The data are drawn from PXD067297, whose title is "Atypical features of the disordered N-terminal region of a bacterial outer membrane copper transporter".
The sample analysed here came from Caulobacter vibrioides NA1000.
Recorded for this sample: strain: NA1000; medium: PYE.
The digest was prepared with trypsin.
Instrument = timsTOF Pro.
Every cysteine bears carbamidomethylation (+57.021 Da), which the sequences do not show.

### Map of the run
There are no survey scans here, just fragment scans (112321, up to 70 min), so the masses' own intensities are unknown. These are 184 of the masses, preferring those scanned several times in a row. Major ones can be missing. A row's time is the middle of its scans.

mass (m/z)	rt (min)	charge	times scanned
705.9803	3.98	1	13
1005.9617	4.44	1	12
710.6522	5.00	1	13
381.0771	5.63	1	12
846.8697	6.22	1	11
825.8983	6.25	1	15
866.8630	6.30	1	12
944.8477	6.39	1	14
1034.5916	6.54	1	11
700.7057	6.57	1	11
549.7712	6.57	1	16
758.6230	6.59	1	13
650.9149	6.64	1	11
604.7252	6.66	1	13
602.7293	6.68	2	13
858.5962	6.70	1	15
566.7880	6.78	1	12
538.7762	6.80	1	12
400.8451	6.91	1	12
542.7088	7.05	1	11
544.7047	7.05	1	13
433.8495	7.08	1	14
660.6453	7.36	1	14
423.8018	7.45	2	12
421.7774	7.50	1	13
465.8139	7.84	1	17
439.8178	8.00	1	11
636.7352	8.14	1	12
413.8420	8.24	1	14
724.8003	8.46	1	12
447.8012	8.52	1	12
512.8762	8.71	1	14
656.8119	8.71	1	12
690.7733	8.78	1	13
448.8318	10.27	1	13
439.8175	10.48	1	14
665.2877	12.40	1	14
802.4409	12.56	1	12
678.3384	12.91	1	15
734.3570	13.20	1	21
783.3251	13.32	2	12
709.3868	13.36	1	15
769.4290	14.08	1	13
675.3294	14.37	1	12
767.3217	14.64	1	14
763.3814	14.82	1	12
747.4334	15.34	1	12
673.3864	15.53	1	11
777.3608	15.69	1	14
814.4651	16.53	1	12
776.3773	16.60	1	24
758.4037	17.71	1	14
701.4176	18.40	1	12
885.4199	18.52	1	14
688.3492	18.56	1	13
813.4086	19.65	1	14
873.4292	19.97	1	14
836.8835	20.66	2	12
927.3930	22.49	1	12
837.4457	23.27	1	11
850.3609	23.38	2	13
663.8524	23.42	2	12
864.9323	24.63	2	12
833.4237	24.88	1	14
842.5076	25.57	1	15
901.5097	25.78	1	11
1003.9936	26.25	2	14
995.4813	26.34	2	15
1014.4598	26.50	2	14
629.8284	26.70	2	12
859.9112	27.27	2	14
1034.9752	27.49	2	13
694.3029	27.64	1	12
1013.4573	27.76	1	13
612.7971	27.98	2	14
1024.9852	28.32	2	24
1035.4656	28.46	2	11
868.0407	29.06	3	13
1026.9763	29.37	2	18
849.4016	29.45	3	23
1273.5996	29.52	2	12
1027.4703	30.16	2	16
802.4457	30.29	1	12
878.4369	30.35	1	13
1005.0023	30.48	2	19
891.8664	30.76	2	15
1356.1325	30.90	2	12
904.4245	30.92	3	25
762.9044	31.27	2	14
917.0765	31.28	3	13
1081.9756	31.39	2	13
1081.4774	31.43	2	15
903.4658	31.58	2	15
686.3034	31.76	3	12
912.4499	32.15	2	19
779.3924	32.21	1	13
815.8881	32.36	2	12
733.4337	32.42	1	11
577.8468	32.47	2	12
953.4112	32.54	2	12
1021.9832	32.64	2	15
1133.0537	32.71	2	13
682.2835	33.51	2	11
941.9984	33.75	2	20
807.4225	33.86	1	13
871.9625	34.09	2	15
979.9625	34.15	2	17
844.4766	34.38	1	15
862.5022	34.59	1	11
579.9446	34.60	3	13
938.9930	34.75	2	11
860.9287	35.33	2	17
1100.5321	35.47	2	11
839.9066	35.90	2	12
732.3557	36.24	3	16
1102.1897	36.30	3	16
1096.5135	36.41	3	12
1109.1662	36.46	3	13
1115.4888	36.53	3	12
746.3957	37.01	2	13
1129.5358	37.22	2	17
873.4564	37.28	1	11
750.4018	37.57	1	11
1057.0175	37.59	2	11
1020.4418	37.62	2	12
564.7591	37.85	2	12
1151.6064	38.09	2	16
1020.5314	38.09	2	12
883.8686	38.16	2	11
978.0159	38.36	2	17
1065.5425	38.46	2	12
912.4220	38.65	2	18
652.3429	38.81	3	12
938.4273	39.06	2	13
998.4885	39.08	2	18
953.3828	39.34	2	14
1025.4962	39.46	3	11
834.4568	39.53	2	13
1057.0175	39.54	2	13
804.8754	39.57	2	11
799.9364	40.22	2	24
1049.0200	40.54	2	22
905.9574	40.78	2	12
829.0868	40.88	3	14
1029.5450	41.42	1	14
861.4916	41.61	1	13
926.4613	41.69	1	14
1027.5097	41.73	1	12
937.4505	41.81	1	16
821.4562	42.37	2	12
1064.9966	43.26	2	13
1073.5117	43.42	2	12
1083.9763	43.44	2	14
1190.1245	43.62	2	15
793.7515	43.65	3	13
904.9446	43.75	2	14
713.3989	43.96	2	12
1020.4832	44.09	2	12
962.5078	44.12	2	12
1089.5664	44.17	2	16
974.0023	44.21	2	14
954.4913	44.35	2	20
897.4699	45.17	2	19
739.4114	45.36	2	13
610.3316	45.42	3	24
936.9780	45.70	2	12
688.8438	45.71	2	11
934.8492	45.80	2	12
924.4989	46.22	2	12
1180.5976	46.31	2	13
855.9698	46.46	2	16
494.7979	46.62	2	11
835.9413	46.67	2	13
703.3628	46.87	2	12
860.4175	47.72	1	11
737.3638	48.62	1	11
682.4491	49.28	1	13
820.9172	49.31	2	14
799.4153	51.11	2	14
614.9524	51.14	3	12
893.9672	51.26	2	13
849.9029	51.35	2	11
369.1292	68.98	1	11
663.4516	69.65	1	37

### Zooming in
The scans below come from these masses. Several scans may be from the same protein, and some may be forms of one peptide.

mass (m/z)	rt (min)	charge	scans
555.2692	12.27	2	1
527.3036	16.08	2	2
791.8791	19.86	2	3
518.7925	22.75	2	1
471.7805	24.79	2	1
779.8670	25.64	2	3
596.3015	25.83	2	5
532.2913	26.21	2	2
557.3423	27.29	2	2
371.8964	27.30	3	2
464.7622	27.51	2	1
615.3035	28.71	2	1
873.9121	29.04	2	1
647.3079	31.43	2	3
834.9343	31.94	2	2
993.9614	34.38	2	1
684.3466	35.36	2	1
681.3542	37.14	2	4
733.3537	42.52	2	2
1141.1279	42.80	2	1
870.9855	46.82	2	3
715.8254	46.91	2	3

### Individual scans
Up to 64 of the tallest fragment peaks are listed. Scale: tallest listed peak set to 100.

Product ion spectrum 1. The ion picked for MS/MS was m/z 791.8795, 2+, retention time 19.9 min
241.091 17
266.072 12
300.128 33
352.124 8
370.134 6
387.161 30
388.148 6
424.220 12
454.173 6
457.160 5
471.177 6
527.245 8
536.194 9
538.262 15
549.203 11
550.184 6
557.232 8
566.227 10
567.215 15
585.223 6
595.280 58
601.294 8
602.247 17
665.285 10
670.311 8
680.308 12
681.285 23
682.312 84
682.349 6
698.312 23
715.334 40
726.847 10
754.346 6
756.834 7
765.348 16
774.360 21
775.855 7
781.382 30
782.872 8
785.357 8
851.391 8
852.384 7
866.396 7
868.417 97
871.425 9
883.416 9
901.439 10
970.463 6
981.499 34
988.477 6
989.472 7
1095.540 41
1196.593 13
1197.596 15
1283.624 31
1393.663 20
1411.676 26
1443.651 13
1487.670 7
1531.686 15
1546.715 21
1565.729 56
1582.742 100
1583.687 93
Marked peaks:
* 424.220 = y3
* 538.262 = y4
* 595.280 = y5
* 682.312 = y6
* 781.382 = y7
* 868.417 = y8
* 981.499 = y9
* 1095.540 = y10
* 1196.593 = y11
* 1283.624 = y12
* 1411.676 = y13
* 300.128 = b3
* 387.161 = b4
* 602.247 = b6
* 715.334 = b7
* 901.439 = b9
* 988.477 = b10
* 665.285 = y6-17
* 851.391 = y8-17
* 1393.663 = y13-18
* 370.134 = b4-17
* 471.177 = b5-17
* 585.223 = b6-17
* 698.312 = b7-17
* 883.416 = b9-18
* 970.463 = b10-18
* 782.872 = precursor-18^2
* 1582.742 = precursor
* 989.472 = b10 13C
* 1197.596 = y11 13C
Proposed sequence: NGQSTNLSVSGNYNK
Confidence: almost certain, 99%
From: TonB-dependent outer membrane receptor (CCNA_01149, A0A0H3C8R7)

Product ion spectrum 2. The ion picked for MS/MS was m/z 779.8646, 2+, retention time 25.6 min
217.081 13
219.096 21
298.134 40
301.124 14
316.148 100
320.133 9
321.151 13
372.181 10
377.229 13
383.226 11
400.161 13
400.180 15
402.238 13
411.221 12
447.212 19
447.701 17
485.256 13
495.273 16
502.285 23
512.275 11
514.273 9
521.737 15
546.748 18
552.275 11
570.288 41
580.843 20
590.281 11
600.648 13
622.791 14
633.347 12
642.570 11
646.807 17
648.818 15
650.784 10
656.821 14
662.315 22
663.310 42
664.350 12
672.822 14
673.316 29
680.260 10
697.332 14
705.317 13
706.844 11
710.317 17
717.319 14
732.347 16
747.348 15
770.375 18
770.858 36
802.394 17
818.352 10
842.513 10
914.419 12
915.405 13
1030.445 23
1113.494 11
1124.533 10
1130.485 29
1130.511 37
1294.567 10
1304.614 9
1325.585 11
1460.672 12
Marked peaks:
* 219.096 = y2
* 570.288 = y5
* 914.419 = y8
* 1130.485 = y10
* 672.822 = y12^2
* 316.148 = b3
* 552.275 = y5-18
* 298.134 = b3-18
* 411.221 = b4-18
* 512.275 = b5-18
* 662.315 = b12-17^2
* 697.332 = b13-18^2
* 770.858 = precursor-18^2
Proposed sequence: VDTLTDTQDHLTAE
Confidence: more likely than not, 80%
From: Type I restriction-modification system specificity subunit (CCNA_00657, A0A0H3C7H7), if the peptide is right

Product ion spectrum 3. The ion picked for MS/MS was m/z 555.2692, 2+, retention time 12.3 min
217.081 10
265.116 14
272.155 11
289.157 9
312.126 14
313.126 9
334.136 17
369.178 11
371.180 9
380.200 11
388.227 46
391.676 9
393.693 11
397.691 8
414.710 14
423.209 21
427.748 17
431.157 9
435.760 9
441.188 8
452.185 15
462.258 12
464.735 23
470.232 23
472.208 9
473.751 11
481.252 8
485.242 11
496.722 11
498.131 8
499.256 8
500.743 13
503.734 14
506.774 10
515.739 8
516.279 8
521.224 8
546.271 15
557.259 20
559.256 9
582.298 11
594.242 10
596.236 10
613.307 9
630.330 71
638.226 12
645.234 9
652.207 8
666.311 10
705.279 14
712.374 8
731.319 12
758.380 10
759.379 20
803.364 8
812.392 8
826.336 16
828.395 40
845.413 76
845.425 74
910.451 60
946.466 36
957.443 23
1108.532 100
Marked peaks:
* 289.157 = y2
* 388.227 = y3
* 516.279 = y4
* 630.330 = y5
* 758.380 = y6
* 845.425 = y7
* 423.209 = y7^2
* 946.466 = y8
* 265.116 = b2
* 594.242 = b5
* 499.256 = y4-17
* 613.307 = y5-17
* 371.180 = y6-17^2
* 828.395 = y7-17
* 414.710 = y7-17^2
* 464.735 = y8-18^2
* 334.136 = b3-18
* 705.279 = b6-17
* 803.364 = b7-18
* 546.271 = precursor-18^2
* 470.232 = int(QNQV)
Proposed sequence: YTSQNQVNR
Confidence: almost certain, 99%
From: TonB-dependent outer membrane receptor (CCNA_01149, A0A0H3C8R7)

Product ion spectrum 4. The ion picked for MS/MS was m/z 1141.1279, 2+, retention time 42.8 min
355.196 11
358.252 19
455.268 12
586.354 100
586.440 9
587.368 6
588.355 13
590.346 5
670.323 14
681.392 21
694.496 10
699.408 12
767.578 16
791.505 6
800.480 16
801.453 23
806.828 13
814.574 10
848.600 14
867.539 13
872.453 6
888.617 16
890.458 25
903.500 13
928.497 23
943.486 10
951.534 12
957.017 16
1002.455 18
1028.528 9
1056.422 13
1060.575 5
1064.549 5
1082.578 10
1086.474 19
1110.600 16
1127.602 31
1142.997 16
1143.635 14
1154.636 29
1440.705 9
Marked peaks:
* 586.354 = y6
* 800.480 = y8
* 1154.636 = y12
* 699.408 = b8
* 928.497 = b11
* 1127.602 = b13
* 681.392 = b8-18
Proposed sequence: SALVTIGGTGAQAPDAATIPASALK
Confidence: about even, 60%
From: TonB-dependent outer membrane receptor (CCNA_01149, A0A0H3C8R7), if the peptide is right

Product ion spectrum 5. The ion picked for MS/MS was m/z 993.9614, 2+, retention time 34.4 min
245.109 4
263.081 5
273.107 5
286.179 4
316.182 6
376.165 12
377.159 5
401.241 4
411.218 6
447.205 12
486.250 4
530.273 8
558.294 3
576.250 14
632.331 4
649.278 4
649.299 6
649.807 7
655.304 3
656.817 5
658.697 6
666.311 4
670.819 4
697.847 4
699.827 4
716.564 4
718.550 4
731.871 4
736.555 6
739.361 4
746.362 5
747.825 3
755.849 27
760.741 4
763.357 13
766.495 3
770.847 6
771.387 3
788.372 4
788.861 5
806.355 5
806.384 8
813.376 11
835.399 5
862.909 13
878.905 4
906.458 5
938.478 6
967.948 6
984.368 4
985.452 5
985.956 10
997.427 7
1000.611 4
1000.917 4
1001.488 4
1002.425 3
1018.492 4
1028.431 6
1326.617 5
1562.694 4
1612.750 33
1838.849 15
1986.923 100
Marked peaks:
* 263.081 = y2
* 376.165 = y3
* 447.205 = y4
* 576.250 = y5
* 530.273 = b5
* 746.362 = b7
* 670.819 = b12^2
* 770.847 = b14^2
* 806.384 = b15^2
* 862.909 = b16^2
* 411.218 = b4-18
* 985.452 = precursor-17^2
* 985.956 = precursor-17^2 13C
Proposed sequence: VDTLTDTQDHLTAEALDE
Confidence: more likely than not, 70%
From: Type I restriction-modification system specificity subunit (CCNA_00657, A0A0H3C7H7), if the peptide is right

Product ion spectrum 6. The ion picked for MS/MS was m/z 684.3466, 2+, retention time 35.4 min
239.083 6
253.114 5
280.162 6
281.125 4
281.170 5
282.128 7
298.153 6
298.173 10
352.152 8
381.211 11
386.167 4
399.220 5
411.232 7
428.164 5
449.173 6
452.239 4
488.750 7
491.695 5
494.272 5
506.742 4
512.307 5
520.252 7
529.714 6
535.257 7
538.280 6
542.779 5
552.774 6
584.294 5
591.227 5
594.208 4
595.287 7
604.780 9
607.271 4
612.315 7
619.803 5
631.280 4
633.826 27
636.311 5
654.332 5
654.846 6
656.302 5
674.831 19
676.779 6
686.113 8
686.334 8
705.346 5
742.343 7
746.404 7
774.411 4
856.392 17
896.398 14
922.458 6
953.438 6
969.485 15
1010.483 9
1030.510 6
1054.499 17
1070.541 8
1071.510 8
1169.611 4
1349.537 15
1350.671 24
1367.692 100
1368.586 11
Marked peaks:
* 595.287 = y5
* 742.343 = y6
* 856.392 = y7
* 969.485 = y8
* 1070.541 = y9
* 1169.611 = y10
* 633.826 = y11^2
* 298.173 = b3
* 399.220 = b4
* 512.307 = b5
* 1030.510 = b10
* 520.252 = y4-18
* 280.162 = b3-18
* 381.211 = b4-18
* 1367.692 = precursor
Proposed sequence: TPVTINFGAEYR
Confidence: almost certain, 99%
From: TonB-dependent outer membrane receptor (CCNA_01149, A0A0H3C8R7)

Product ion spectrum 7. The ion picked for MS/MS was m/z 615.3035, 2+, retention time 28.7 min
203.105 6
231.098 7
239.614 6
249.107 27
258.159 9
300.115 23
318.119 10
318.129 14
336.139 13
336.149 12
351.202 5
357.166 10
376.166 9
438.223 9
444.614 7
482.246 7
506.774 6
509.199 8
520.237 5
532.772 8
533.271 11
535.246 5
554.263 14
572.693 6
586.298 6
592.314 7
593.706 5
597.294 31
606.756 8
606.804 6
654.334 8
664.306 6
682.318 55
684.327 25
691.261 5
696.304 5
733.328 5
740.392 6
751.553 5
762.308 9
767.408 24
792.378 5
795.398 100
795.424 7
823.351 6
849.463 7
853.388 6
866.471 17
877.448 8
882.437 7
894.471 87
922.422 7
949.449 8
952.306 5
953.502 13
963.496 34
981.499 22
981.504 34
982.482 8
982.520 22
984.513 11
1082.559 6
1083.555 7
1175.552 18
Marked peaks:
* 249.107 = y2
* 336.139 = y3
* 554.263 = b4
* 682.318 = b6
* 795.398 = b7
* 894.471 = b8
* 981.504 = b9
* 1082.559 = b10
* 231.098 = y2-18
* 318.129 = y3-18
* 258.159 = b2-18
* 664.306 = b6-18
* 877.448 = b8-17
* 963.496 = b9-18
* 482.246 = b9-18^2
* 532.772 = b10-18^2
* 533.271 = b10-17^2
* 767.408 = a7
* 866.471 = a8
* 953.502 = a9
* 606.804 = precursor-17^2
* 1083.555 = b10 13C
Proposed sequence: KFYDGALVSTE
Confidence: almost certain, 99%
From: TonB-dependent outer membrane receptor (CCNA_01149, A0A0H3C8R7)

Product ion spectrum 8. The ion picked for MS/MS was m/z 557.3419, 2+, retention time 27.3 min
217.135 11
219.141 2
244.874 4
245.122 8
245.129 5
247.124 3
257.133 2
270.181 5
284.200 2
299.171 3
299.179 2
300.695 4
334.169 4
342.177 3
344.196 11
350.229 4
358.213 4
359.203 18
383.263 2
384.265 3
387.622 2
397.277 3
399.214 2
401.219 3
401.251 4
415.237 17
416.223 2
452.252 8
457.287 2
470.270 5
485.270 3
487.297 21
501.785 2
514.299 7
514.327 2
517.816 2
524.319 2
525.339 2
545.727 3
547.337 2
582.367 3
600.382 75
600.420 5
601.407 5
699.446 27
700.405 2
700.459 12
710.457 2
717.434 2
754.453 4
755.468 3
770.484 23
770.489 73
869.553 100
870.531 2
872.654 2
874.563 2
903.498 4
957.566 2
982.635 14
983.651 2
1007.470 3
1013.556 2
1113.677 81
Marked peaks:
* 359.203 = y3
* 487.297 = y4
* 600.382 = y5
* 300.695 = y5^2
* 699.446 = y6
* 350.229 = y6^2
* 770.489 = y7
* 869.553 = y8
* 982.635 = y9
* 245.129 = b2
* 344.196 = b3
* 415.237 = b4
* 514.299 = b5
* 245.122 = y2-17
* 342.177 = y3-17
* 470.270 = y4-17
* 582.367 = y5-18
* 217.135 = a2
* 1113.677 = precursor
* 270.181 = int(VAV)
* 383.263 = int(IVAV)
Proposed sequence: MIVAVIKPSR
Confidence: almost certain, 99%
From: Nitrogen regulatory protein P-II (glnC, A0A0H3C637)

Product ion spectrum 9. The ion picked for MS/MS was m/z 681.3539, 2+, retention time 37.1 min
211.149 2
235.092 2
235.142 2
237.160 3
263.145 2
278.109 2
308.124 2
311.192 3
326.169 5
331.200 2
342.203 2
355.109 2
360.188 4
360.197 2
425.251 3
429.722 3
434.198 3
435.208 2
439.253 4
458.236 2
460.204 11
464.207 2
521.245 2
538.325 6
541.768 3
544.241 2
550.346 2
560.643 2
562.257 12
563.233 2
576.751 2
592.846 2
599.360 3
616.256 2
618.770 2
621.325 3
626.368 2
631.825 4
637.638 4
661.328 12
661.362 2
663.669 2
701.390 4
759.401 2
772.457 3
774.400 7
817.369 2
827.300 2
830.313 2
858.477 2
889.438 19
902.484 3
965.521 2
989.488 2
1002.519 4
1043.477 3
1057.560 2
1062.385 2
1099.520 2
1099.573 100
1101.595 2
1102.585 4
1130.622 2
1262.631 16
Marked peaks:
* 434.198 = y4
* 562.257 = y5
* 661.328 = y6
* 774.400 = y7
* 889.438 = y8
* 1002.519 = y9
* 1099.573 = y10
* 1262.631 = y11
* 631.825 = y11^2
* 360.188 = b3
* 701.390 = b6
* 544.241 = y5-18
* 541.768 = y10-17^2
* 235.142 = a2
* 326.169 = int(PID)
* 342.203 = int(IDL)
* 439.253 = int(PIDL)
* 538.325 = int(PIDLV)
Proposed sequence: VYPIDLVQSDGR
Confidence: almost certain, 99%
From: DUF2849 domain-containing protein (CCNA_01176, A0A0H3C8U1)

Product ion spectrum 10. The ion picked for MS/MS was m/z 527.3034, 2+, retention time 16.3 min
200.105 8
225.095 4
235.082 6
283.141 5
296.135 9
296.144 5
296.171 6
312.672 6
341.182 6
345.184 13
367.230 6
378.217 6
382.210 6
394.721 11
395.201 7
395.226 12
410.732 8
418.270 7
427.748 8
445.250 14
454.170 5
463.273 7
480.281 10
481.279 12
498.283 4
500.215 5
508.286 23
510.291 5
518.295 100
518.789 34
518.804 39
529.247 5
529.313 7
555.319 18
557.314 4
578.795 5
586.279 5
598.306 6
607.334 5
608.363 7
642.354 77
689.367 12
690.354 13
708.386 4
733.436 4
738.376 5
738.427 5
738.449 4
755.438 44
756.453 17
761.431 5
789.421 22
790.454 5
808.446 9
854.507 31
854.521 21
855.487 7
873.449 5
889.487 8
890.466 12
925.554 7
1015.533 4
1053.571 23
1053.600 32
Marked peaks:
* 418.270 = y4
* 555.319 = y5
* 642.354 = y6
* 755.438 = y7
* 378.217 = y7^2
* 854.507 = y8
* 925.554 = y9
* 463.273 = y9^2
* 200.105 = b2
* 312.672 = y6-18^2
* 738.427 = y7-17
* 395.226 = b4-17
* 481.279 = b5-18
* 689.367 = b7-18
* 690.354 = b7-17
* 345.184 = b7-18^2
* 789.421 = b8-17
* 394.721 = b8-18^2
* 889.487 = b9-18
* 890.466 = b9-17
* 445.250 = b9-18^2
* 518.295 = precursor-18^2
* 518.789 = precursor-17^2
* 1053.600 = precursor
* 225.095 = int(SH)
* 296.135 = int(SHA)
* 395.201 = int(SHAV)
Proposed sequence: QAVISHAVTK
Confidence: almost certain, 99%
From: Type I restriction-modification system specificity subunit (CCNA_00657, A0A0H3C7H7)

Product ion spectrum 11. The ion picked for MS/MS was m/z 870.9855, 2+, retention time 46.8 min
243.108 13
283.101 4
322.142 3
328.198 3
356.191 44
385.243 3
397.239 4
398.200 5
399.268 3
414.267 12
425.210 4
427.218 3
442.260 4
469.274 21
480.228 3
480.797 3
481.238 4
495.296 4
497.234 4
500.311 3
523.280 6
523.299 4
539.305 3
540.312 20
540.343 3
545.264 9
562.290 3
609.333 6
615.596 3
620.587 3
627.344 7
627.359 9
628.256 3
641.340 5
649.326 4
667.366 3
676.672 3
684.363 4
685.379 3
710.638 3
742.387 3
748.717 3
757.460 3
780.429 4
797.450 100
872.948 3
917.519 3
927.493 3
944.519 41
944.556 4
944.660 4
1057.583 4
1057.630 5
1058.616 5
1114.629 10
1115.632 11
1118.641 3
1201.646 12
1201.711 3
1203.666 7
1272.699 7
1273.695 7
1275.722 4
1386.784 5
Marked peaks:
* 414.267 = y4
* 1114.629 = y11
* 1201.646 = y12
* 1272.699 = y13
* 243.108 = b3
* 356.191 = b4
* 469.274 = b5
* 540.312 = b6
* 627.344 = b7
* 684.363 = b8
* 797.450 = b9
* 944.519 = b10
* 397.239 = y4-17
* 523.280 = b6-17
* 609.333 = b7-18
* 780.429 = b9-17
* 927.493 = b10-17
* 328.198 = a4
* 385.243 = int(IIAS)
* 481.238 = int(PATNP)
* 1115.632 = y11 13C
* 1273.695 = y13 13C
Proposed sequence: NGAIIASGLFPATNPVAK
Confidence: almost certain, 99%
From: TonB-dependent outer membrane receptor (CCNA_01149, A0A0H3C8R7)

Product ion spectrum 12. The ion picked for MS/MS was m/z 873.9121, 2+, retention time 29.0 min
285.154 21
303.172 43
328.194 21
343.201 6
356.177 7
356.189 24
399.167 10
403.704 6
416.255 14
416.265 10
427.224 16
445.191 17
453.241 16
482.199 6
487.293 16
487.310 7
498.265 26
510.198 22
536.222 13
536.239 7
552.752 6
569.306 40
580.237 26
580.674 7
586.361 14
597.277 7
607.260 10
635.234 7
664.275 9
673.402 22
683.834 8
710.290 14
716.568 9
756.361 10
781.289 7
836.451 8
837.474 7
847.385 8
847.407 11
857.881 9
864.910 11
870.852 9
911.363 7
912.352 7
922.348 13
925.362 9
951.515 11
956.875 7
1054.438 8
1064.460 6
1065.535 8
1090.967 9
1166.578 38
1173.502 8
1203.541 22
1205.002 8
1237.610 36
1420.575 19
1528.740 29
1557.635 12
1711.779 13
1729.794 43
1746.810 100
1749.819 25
Marked peaks:
* 303.172 = y3
* 416.265 = y4
* 487.293 = y5
* 586.361 = y6
* 673.402 = y7
* 836.451 = y8
* 1065.535 = y10
* 1166.578 = y11
* 1237.610 = y12
* 1528.740 = y14
* 510.198 = b4
* 911.363 = b8
* 756.361 = y14-17^2
* 664.275 = b6-18
* 864.910 = precursor-18^2
* 1746.810 = precursor
Proposed sequence: MSYQATDNYSVAIGAR
Confidence: almost certain, 99%
From: TonB-dependent outer membrane receptor (CCNA_01149, A0A0H3C8R7)

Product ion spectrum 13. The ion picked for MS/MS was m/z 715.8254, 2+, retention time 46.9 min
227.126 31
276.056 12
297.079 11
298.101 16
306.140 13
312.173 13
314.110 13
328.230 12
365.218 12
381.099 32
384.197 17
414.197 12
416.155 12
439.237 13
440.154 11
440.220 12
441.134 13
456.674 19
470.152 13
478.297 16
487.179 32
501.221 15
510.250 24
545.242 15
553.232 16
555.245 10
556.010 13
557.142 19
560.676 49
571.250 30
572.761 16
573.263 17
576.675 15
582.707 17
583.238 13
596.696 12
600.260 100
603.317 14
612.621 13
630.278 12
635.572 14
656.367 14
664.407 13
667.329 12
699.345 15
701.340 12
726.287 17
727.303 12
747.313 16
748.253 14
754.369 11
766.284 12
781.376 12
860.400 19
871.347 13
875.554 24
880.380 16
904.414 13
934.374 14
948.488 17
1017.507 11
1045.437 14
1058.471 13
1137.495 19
Marked peaks: no assignments
Proposed sequence: no confident match

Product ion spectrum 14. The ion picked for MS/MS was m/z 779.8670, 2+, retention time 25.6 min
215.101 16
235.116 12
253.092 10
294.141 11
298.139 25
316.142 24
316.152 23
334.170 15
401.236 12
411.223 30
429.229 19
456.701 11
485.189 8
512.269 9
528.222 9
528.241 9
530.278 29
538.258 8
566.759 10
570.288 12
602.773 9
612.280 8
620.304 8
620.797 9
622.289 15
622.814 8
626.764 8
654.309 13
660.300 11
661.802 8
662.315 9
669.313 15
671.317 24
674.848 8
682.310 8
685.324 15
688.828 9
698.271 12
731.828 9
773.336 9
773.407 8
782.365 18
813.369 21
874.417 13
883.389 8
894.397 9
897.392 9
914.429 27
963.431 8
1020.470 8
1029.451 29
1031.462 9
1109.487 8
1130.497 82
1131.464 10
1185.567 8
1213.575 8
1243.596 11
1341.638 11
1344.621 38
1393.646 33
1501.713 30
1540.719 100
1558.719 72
Marked peaks:
* 570.288 = y5
* 685.324 = y6
* 813.369 = y7
* 914.429 = y8
* 1029.451 = y9
* 1130.497 = y10
* 1243.596 = y11
* 622.289 = y11^2
* 1344.621 = y12
* 215.101 = b2
* 316.152 = b3
* 429.229 = b4
* 530.278 = b5
* 874.417 = b8
* 620.304 = b11^2
* 897.392 = y8-17
* 298.139 = b3-18
* 411.223 = b4-18
* 512.269 = b5-18
* 1109.487 = b10-17
* 661.802 = b12-18^2
* 662.315 = b12-17^2
* 1393.646 = b13-18
* 1558.719 = precursor
* 253.092 = int(DH)
Proposed sequence: VDTLTDTQDHLTAE
Confidence: almost certain, 99%
From: Type I restriction-modification system specificity subunit (CCNA_00657, A0A0H3C7H7)

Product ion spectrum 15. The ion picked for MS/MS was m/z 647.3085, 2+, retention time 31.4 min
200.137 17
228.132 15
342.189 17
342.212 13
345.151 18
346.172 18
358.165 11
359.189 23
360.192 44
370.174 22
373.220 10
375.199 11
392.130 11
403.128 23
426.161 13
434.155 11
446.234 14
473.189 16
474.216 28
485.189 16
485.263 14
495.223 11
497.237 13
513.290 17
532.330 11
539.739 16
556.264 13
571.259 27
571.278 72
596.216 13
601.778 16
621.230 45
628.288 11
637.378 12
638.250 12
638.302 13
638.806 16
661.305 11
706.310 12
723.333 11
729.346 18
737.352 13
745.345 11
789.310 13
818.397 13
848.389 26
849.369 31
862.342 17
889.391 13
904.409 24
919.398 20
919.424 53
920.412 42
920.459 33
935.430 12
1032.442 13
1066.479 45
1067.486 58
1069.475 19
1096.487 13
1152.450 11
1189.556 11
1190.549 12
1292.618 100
Marked peaks:
* 359.189 = y3
* 474.216 = y4
* 571.278 = y5
* 848.389 = y7
* 919.424 = y8
* 1066.479 = y9
* 228.132 = b2
* 375.199 = b3
* 446.234 = b4
* 723.333 = b6
* 935.430 = b8
* 706.310 = b6-17
* 200.137 = a2
* 638.302 = precursor-18^2
* 638.806 = precursor-17^2
* 1067.486 = y9 13C
Proposed sequence: NLFANYPDPDK
Confidence: almost certain, 99%
From: TonB-dependent outer membrane receptor (CCNA_01149, A0A0H3C8R7)

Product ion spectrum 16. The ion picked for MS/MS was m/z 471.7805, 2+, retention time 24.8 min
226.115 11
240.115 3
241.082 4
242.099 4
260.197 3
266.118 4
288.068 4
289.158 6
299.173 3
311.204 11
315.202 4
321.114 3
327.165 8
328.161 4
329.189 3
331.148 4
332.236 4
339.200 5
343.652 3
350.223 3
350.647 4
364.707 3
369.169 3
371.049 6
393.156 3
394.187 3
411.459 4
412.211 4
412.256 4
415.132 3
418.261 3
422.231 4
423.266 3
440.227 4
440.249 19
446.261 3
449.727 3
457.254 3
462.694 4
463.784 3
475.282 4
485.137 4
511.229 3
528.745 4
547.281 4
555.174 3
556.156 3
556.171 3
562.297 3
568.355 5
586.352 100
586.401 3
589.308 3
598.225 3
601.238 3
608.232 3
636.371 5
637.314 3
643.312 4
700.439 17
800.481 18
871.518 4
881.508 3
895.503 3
Marked peaks:
* 260.197 = y2
* 418.261 = y4
* 586.352 = y6
* 350.223 = y7^2
* 800.481 = y8
* 871.518 = y9
* 226.115 = b3-18
* 339.200 = b4-18
* 327.165 = int(PASA)
* 440.249 = int(PASAL)
Proposed sequence: AATIPASALK
Confidence: almost certain, 99%
From: TonB-dependent outer membrane receptor (CCNA_01149, A0A0H3C8R7)

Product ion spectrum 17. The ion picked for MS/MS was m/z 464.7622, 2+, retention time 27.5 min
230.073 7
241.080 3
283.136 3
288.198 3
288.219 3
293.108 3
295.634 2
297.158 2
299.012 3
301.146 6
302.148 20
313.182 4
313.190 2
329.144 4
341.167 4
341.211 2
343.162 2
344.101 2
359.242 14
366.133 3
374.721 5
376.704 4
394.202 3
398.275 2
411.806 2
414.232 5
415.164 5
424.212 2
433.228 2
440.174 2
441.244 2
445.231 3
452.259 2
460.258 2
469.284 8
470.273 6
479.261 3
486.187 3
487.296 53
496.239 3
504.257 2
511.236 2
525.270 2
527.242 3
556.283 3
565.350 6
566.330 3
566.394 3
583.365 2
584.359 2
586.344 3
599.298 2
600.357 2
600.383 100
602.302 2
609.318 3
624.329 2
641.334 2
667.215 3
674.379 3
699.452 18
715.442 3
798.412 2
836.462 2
Marked peaks:
* 288.198 = y2
* 359.242 = y3
* 487.296 = y4
* 600.383 = y5
* 699.452 = y6
* 230.073 = b3
* 329.144 = b4
* 641.334 = b7
* 469.284 = y4-18
* 470.273 = y4-17
* 583.365 = y5-17
* 424.212 = b5-18
Proposed sequence: GGDVIQALR
Confidence: almost certain, 99%
From: DUF2849 domain-containing protein (CCNA_01176, A0A0H3C8U1)

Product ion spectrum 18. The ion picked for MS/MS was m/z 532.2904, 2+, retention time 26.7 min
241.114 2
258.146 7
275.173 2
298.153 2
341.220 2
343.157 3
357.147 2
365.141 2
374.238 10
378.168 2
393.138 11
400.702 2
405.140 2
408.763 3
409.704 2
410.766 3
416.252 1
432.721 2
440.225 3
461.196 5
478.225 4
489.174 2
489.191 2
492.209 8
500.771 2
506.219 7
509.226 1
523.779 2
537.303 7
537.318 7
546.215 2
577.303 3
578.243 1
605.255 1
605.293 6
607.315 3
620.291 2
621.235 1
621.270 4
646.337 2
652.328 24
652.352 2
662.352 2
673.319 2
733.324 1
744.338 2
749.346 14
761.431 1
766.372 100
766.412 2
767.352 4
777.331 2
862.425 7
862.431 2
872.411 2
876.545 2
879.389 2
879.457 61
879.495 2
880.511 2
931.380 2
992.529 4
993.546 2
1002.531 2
Marked peaks:
* 275.173 = y2
* 374.238 = y3
* 537.303 = y4
* 652.328 = y5
* 766.372 = y6
* 879.457 = y7
* 440.225 = y7^2
* 992.529 = y8
* 258.146 = y2-17
* 749.346 = y6-17
* 862.431 = y7-17
* 673.319 = b6-17
* 523.779 = precursor-17^2
* 341.220 = int(LIN)
* 378.168 = int(DYV)
* 393.138 = int(NDY)
* 492.209 = int(NDYV)
Proposed sequence: ALINDYVQK
Confidence: almost certain, 99%
From: TonB-dependent outer membrane receptor (CCNA_01149, A0A0H3C8R7)

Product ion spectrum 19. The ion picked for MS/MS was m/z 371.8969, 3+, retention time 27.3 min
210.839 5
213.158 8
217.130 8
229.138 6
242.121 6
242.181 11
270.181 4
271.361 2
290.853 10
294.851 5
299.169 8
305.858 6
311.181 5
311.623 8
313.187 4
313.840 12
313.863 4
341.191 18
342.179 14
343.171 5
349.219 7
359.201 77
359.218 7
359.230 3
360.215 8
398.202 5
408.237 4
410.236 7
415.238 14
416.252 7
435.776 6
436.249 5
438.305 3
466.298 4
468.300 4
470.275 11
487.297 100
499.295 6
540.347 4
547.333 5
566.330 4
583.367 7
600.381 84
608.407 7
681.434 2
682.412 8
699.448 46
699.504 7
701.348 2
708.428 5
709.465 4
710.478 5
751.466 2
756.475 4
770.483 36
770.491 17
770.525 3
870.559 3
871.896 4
Same neutral mass as scan 8, in a different charge state and at about the same time. The peaks in common include that scan's b4, y3, y4, y5, y6 and y7.
Marked peaks:
* 359.201 = y3
* 487.297 = y4
* 600.381 = y5
* 699.448 = y6
* 770.491 = y7
* 415.238 = b4
* 341.191 = y3-18
* 342.179 = y3-17
* 470.275 = y4-17
* 681.434 = y6-18
* 682.412 = y6-17
* 213.158 = int(IV)
* 270.181 = int(VAV)
* 313.187 = int(KPS)
* 438.305 = int(VIKP)
Proposed sequence: MIVAVIKPSR
Confidence: almost certain, 99%
From: Nitrogen regulatory protein P-II (glnC, A0A0H3C637)

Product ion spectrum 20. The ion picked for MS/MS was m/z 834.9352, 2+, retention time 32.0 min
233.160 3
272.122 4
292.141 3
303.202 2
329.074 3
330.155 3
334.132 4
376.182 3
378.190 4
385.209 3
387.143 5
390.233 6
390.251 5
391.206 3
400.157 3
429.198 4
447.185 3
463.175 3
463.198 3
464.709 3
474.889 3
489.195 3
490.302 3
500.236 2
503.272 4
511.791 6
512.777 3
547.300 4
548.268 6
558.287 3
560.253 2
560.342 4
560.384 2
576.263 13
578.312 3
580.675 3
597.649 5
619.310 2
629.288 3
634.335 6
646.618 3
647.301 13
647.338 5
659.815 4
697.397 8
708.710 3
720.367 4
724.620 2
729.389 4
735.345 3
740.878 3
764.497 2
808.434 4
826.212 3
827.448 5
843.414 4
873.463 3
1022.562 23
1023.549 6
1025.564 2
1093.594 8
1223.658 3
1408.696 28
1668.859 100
Marked peaks:
* 303.202 = y3
* 390.233 = y4
* 560.342 = y6
* 697.397 = y7
* 1022.562 = y10
* 511.791 = y10^2
* 1093.594 = y11
* 547.300 = y11^2
* 647.338 = y13^2
* 1408.696 = y14
* 376.182 = b3
* 576.263 = b5
* 647.301 = b6
* 843.414 = b8
* 808.434 = y8-18
* 503.272 = y10-17^2
* 629.288 = b6-18
* 233.160 = a2
* 548.268 = a5
* 619.310 = a6
* 1668.859 = precursor
* 272.122 = int(AEA)
Proposed sequence: LFDAEAPVEHAVSVGK
Confidence: almost certain, 99%
From: DUF2849 domain-containing protein (CCNA_01176, A0A0H3C8U1)

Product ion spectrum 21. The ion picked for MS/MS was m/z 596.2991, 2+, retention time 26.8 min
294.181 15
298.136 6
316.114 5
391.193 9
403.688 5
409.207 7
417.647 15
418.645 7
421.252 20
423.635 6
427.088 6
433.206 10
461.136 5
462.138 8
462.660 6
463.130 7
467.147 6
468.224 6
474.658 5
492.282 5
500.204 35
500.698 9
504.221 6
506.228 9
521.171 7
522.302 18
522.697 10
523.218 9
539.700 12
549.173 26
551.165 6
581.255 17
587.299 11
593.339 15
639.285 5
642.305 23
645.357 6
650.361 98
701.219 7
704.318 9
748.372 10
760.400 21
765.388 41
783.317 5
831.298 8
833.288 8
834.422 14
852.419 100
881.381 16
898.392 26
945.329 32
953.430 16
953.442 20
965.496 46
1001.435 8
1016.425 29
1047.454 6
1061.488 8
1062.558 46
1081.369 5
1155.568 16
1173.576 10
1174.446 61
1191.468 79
Marked peaks:
* 421.252 = y3
* 522.302 = y4
* 593.339 = y5
* 650.361 = y6
* 765.388 = y7
* 852.419 = y8
* 965.496 = y9
* 1062.558 = y10
* 409.207 = b4-18
* 581.255 = b6-18
* 587.299 = precursor-18^2
Proposed sequence: EPISDGATFVR
Confidence: almost certain, 99%
From: TonB-dependent outer membrane receptor (CCNA_01149, A0A0H3C8R7)

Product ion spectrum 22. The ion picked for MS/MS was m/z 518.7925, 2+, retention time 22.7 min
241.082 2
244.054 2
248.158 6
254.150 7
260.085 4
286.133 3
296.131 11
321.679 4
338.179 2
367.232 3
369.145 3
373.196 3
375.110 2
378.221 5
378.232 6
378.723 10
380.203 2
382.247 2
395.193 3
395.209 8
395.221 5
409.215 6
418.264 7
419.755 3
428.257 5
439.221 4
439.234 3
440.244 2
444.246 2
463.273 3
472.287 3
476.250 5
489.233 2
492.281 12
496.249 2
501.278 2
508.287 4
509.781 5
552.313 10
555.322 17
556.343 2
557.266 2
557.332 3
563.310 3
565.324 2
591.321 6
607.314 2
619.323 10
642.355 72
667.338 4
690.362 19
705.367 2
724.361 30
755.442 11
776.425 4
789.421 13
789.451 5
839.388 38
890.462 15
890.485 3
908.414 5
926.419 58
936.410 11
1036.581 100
Against scan 10, the neutral mass is about 17.02 Da lighter. Shared peaks include scan 10's y4, y5, y6, y7, y7^2 and y9^2.
Marked peaks:
* 248.158 = y2
* 418.264 = y4
* 555.322 = y5
* 642.355 = y6
* 321.679 = y6^2
* 755.442 = y7
* 378.221 = y7^2
* 463.273 = y9^2
* 395.221 = b4
* 619.323 = b6
* 690.362 = b7
* 789.421 = b8
* 395.209 = b8^2
* 890.462 = b9
* 254.150 = a3
* 367.232 = a4
* 591.321 = a6
* 509.781 = precursor-18^2
* 1036.581 = precursor
* 296.131 = int(SHA)
* 338.179 = int(ISH)
* 409.215 = int(ISHA)
Proposed sequence: [-17.0265]-QAVISHAVTK
Confidence: almost certain, 99%
From: Type I restriction-modification system specificity subunit (CCNA_00657, A0A0H3C7H7)

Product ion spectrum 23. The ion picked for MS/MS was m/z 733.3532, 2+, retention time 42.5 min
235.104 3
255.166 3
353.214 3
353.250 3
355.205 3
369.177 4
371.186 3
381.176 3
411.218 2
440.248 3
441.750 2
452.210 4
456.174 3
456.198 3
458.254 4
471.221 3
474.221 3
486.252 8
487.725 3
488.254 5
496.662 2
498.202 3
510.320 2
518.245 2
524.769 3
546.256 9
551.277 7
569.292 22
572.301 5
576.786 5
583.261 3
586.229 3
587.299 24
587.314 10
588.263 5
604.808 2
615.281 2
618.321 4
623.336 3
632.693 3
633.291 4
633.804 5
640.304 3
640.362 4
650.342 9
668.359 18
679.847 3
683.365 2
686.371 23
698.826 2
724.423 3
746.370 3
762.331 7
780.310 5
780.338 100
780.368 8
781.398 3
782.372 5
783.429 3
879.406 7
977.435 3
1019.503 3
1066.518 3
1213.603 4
Marked peaks:
* 780.338 = y7
* 879.406 = y8
* 587.299 = b6
* 686.371 = b7
* 783.429 = b8
* 762.331 = y7-18
* 411.218 = b4-18
* 569.292 = b6-18
* 668.359 = b7-18
* 1213.603 = b12-18
* 546.256 = int(PVDSF)
Proposed sequence: TVLDSAVPVDSFSE
Confidence: about even, 60%
From: TonB-dependent outer membrane receptor (CCNA_01149, A0A0H3C8R7), if the peptide is right

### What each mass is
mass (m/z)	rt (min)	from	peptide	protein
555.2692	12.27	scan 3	YTSQNQVNR	TonB-dependent outer membrane receptor (A0A0H3C8R7)
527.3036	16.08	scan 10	QAVISHAVTK	Type I restriction-modification system specificity subunit (A0A0H3C7H7)
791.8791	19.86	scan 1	NGQSTNLSVSGNYNK	TonB-dependent outer membrane receptor (A0A0H3C8R7)
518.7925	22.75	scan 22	[-17.0265]-QAVISHAVTK	Type I restriction-modification system specificity subunit (A0A0H3C7H7)
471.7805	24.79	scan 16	AATIPASALK	TonB-dependent outer membrane receptor (A0A0H3C8R7)
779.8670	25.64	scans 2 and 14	VDTLTDTQDHLTAE	Type I restriction-modification system specificity subunit (A0A0H3C7H7)
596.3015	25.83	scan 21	EPISDGATFVR	TonB-dependent outer membrane receptor (A0A0H3C8R7)
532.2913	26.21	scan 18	ALINDYVQK	TonB-dependent outer membrane receptor (A0A0H3C8R7)
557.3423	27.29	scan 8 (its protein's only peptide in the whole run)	MIVAVIKPSR	glnC (rests on one peptide)
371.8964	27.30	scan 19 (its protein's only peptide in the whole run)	MIVAVIKPSR	glnC (rests on one peptide)
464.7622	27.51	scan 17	GGDVIQALR	DUF2849 domain-containing protein (A0A0H3C8U1)
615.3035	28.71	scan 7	KFYDGALVSTE	TonB-dependent outer membrane receptor (A0A0H3C8R7)
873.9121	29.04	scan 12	MSYQATDNYSVAIGAR	TonB-dependent outer membrane receptor (A0A0H3C8R7)
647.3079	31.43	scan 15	NLFANYPDPDK	TonB-dependent outer membrane receptor (A0A0H3C8R7)
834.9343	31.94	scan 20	LFDAEAPVEHAVSVGK	DUF2849 domain-containing protein (A0A0H3C8U1)
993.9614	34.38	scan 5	VDTLTDTQDHLTAEALDE (uncertain)	Type I restriction-modification system specificity subunit (A0A0H3C7H7), if the peptide is right
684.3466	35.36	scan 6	TPVTINFGAEYR	TonB-dependent outer membrane receptor (A0A0H3C8R7)
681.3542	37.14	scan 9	VYPIDLVQSDGR	DUF2849 domain-containing protein (A0A0H3C8U1)
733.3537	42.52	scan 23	TVLDSAVPVDSFSE (uncertain)	TonB-dependent outer membrane receptor (A0A0H3C8R7), if the peptide is right
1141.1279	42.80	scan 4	SALVTIGGTGAQAPDAATIPASALK (uncertain)	TonB-dependent outer membrane receptor (A0A0H3C8R7), if the peptide is right
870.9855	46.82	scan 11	NGAIIASGLFPATNPVAK	TonB-dependent outer membrane receptor (A0A0H3C8R7)
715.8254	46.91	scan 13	not assigned	-

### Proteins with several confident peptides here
- Scans 1, 3, 6, 7, 11, 12, 15, 16, 18 and 21: 10 peptides of TonB-dependent outer membrane receptor (CCNA_01149, A0A0H3C8R7). These scans cover residues 101-111, 150-159, 231-239, 269-277, 407-417, 435-446, 615-632, 730-744 and 820-846 of its 878 residues. Scans 4 and 23 may belong here too.
- Scans 9, 17 and 20: 3 peptides of DUF2849 domain-containing protein (CCNA_01176, A0A0H3C8U1). These scans cover residues 31-46, 55-66 and 93-101 of its 119 residues.
- Scans 10, 14 and 22: 2 peptides of Type I restriction-modification system specificity subunit (CCNA_00657, A0A0H3C7H7). These scans cover residues 63-76 and 209-218 of its 450 residues. Scans 2 and 5 may belong here too.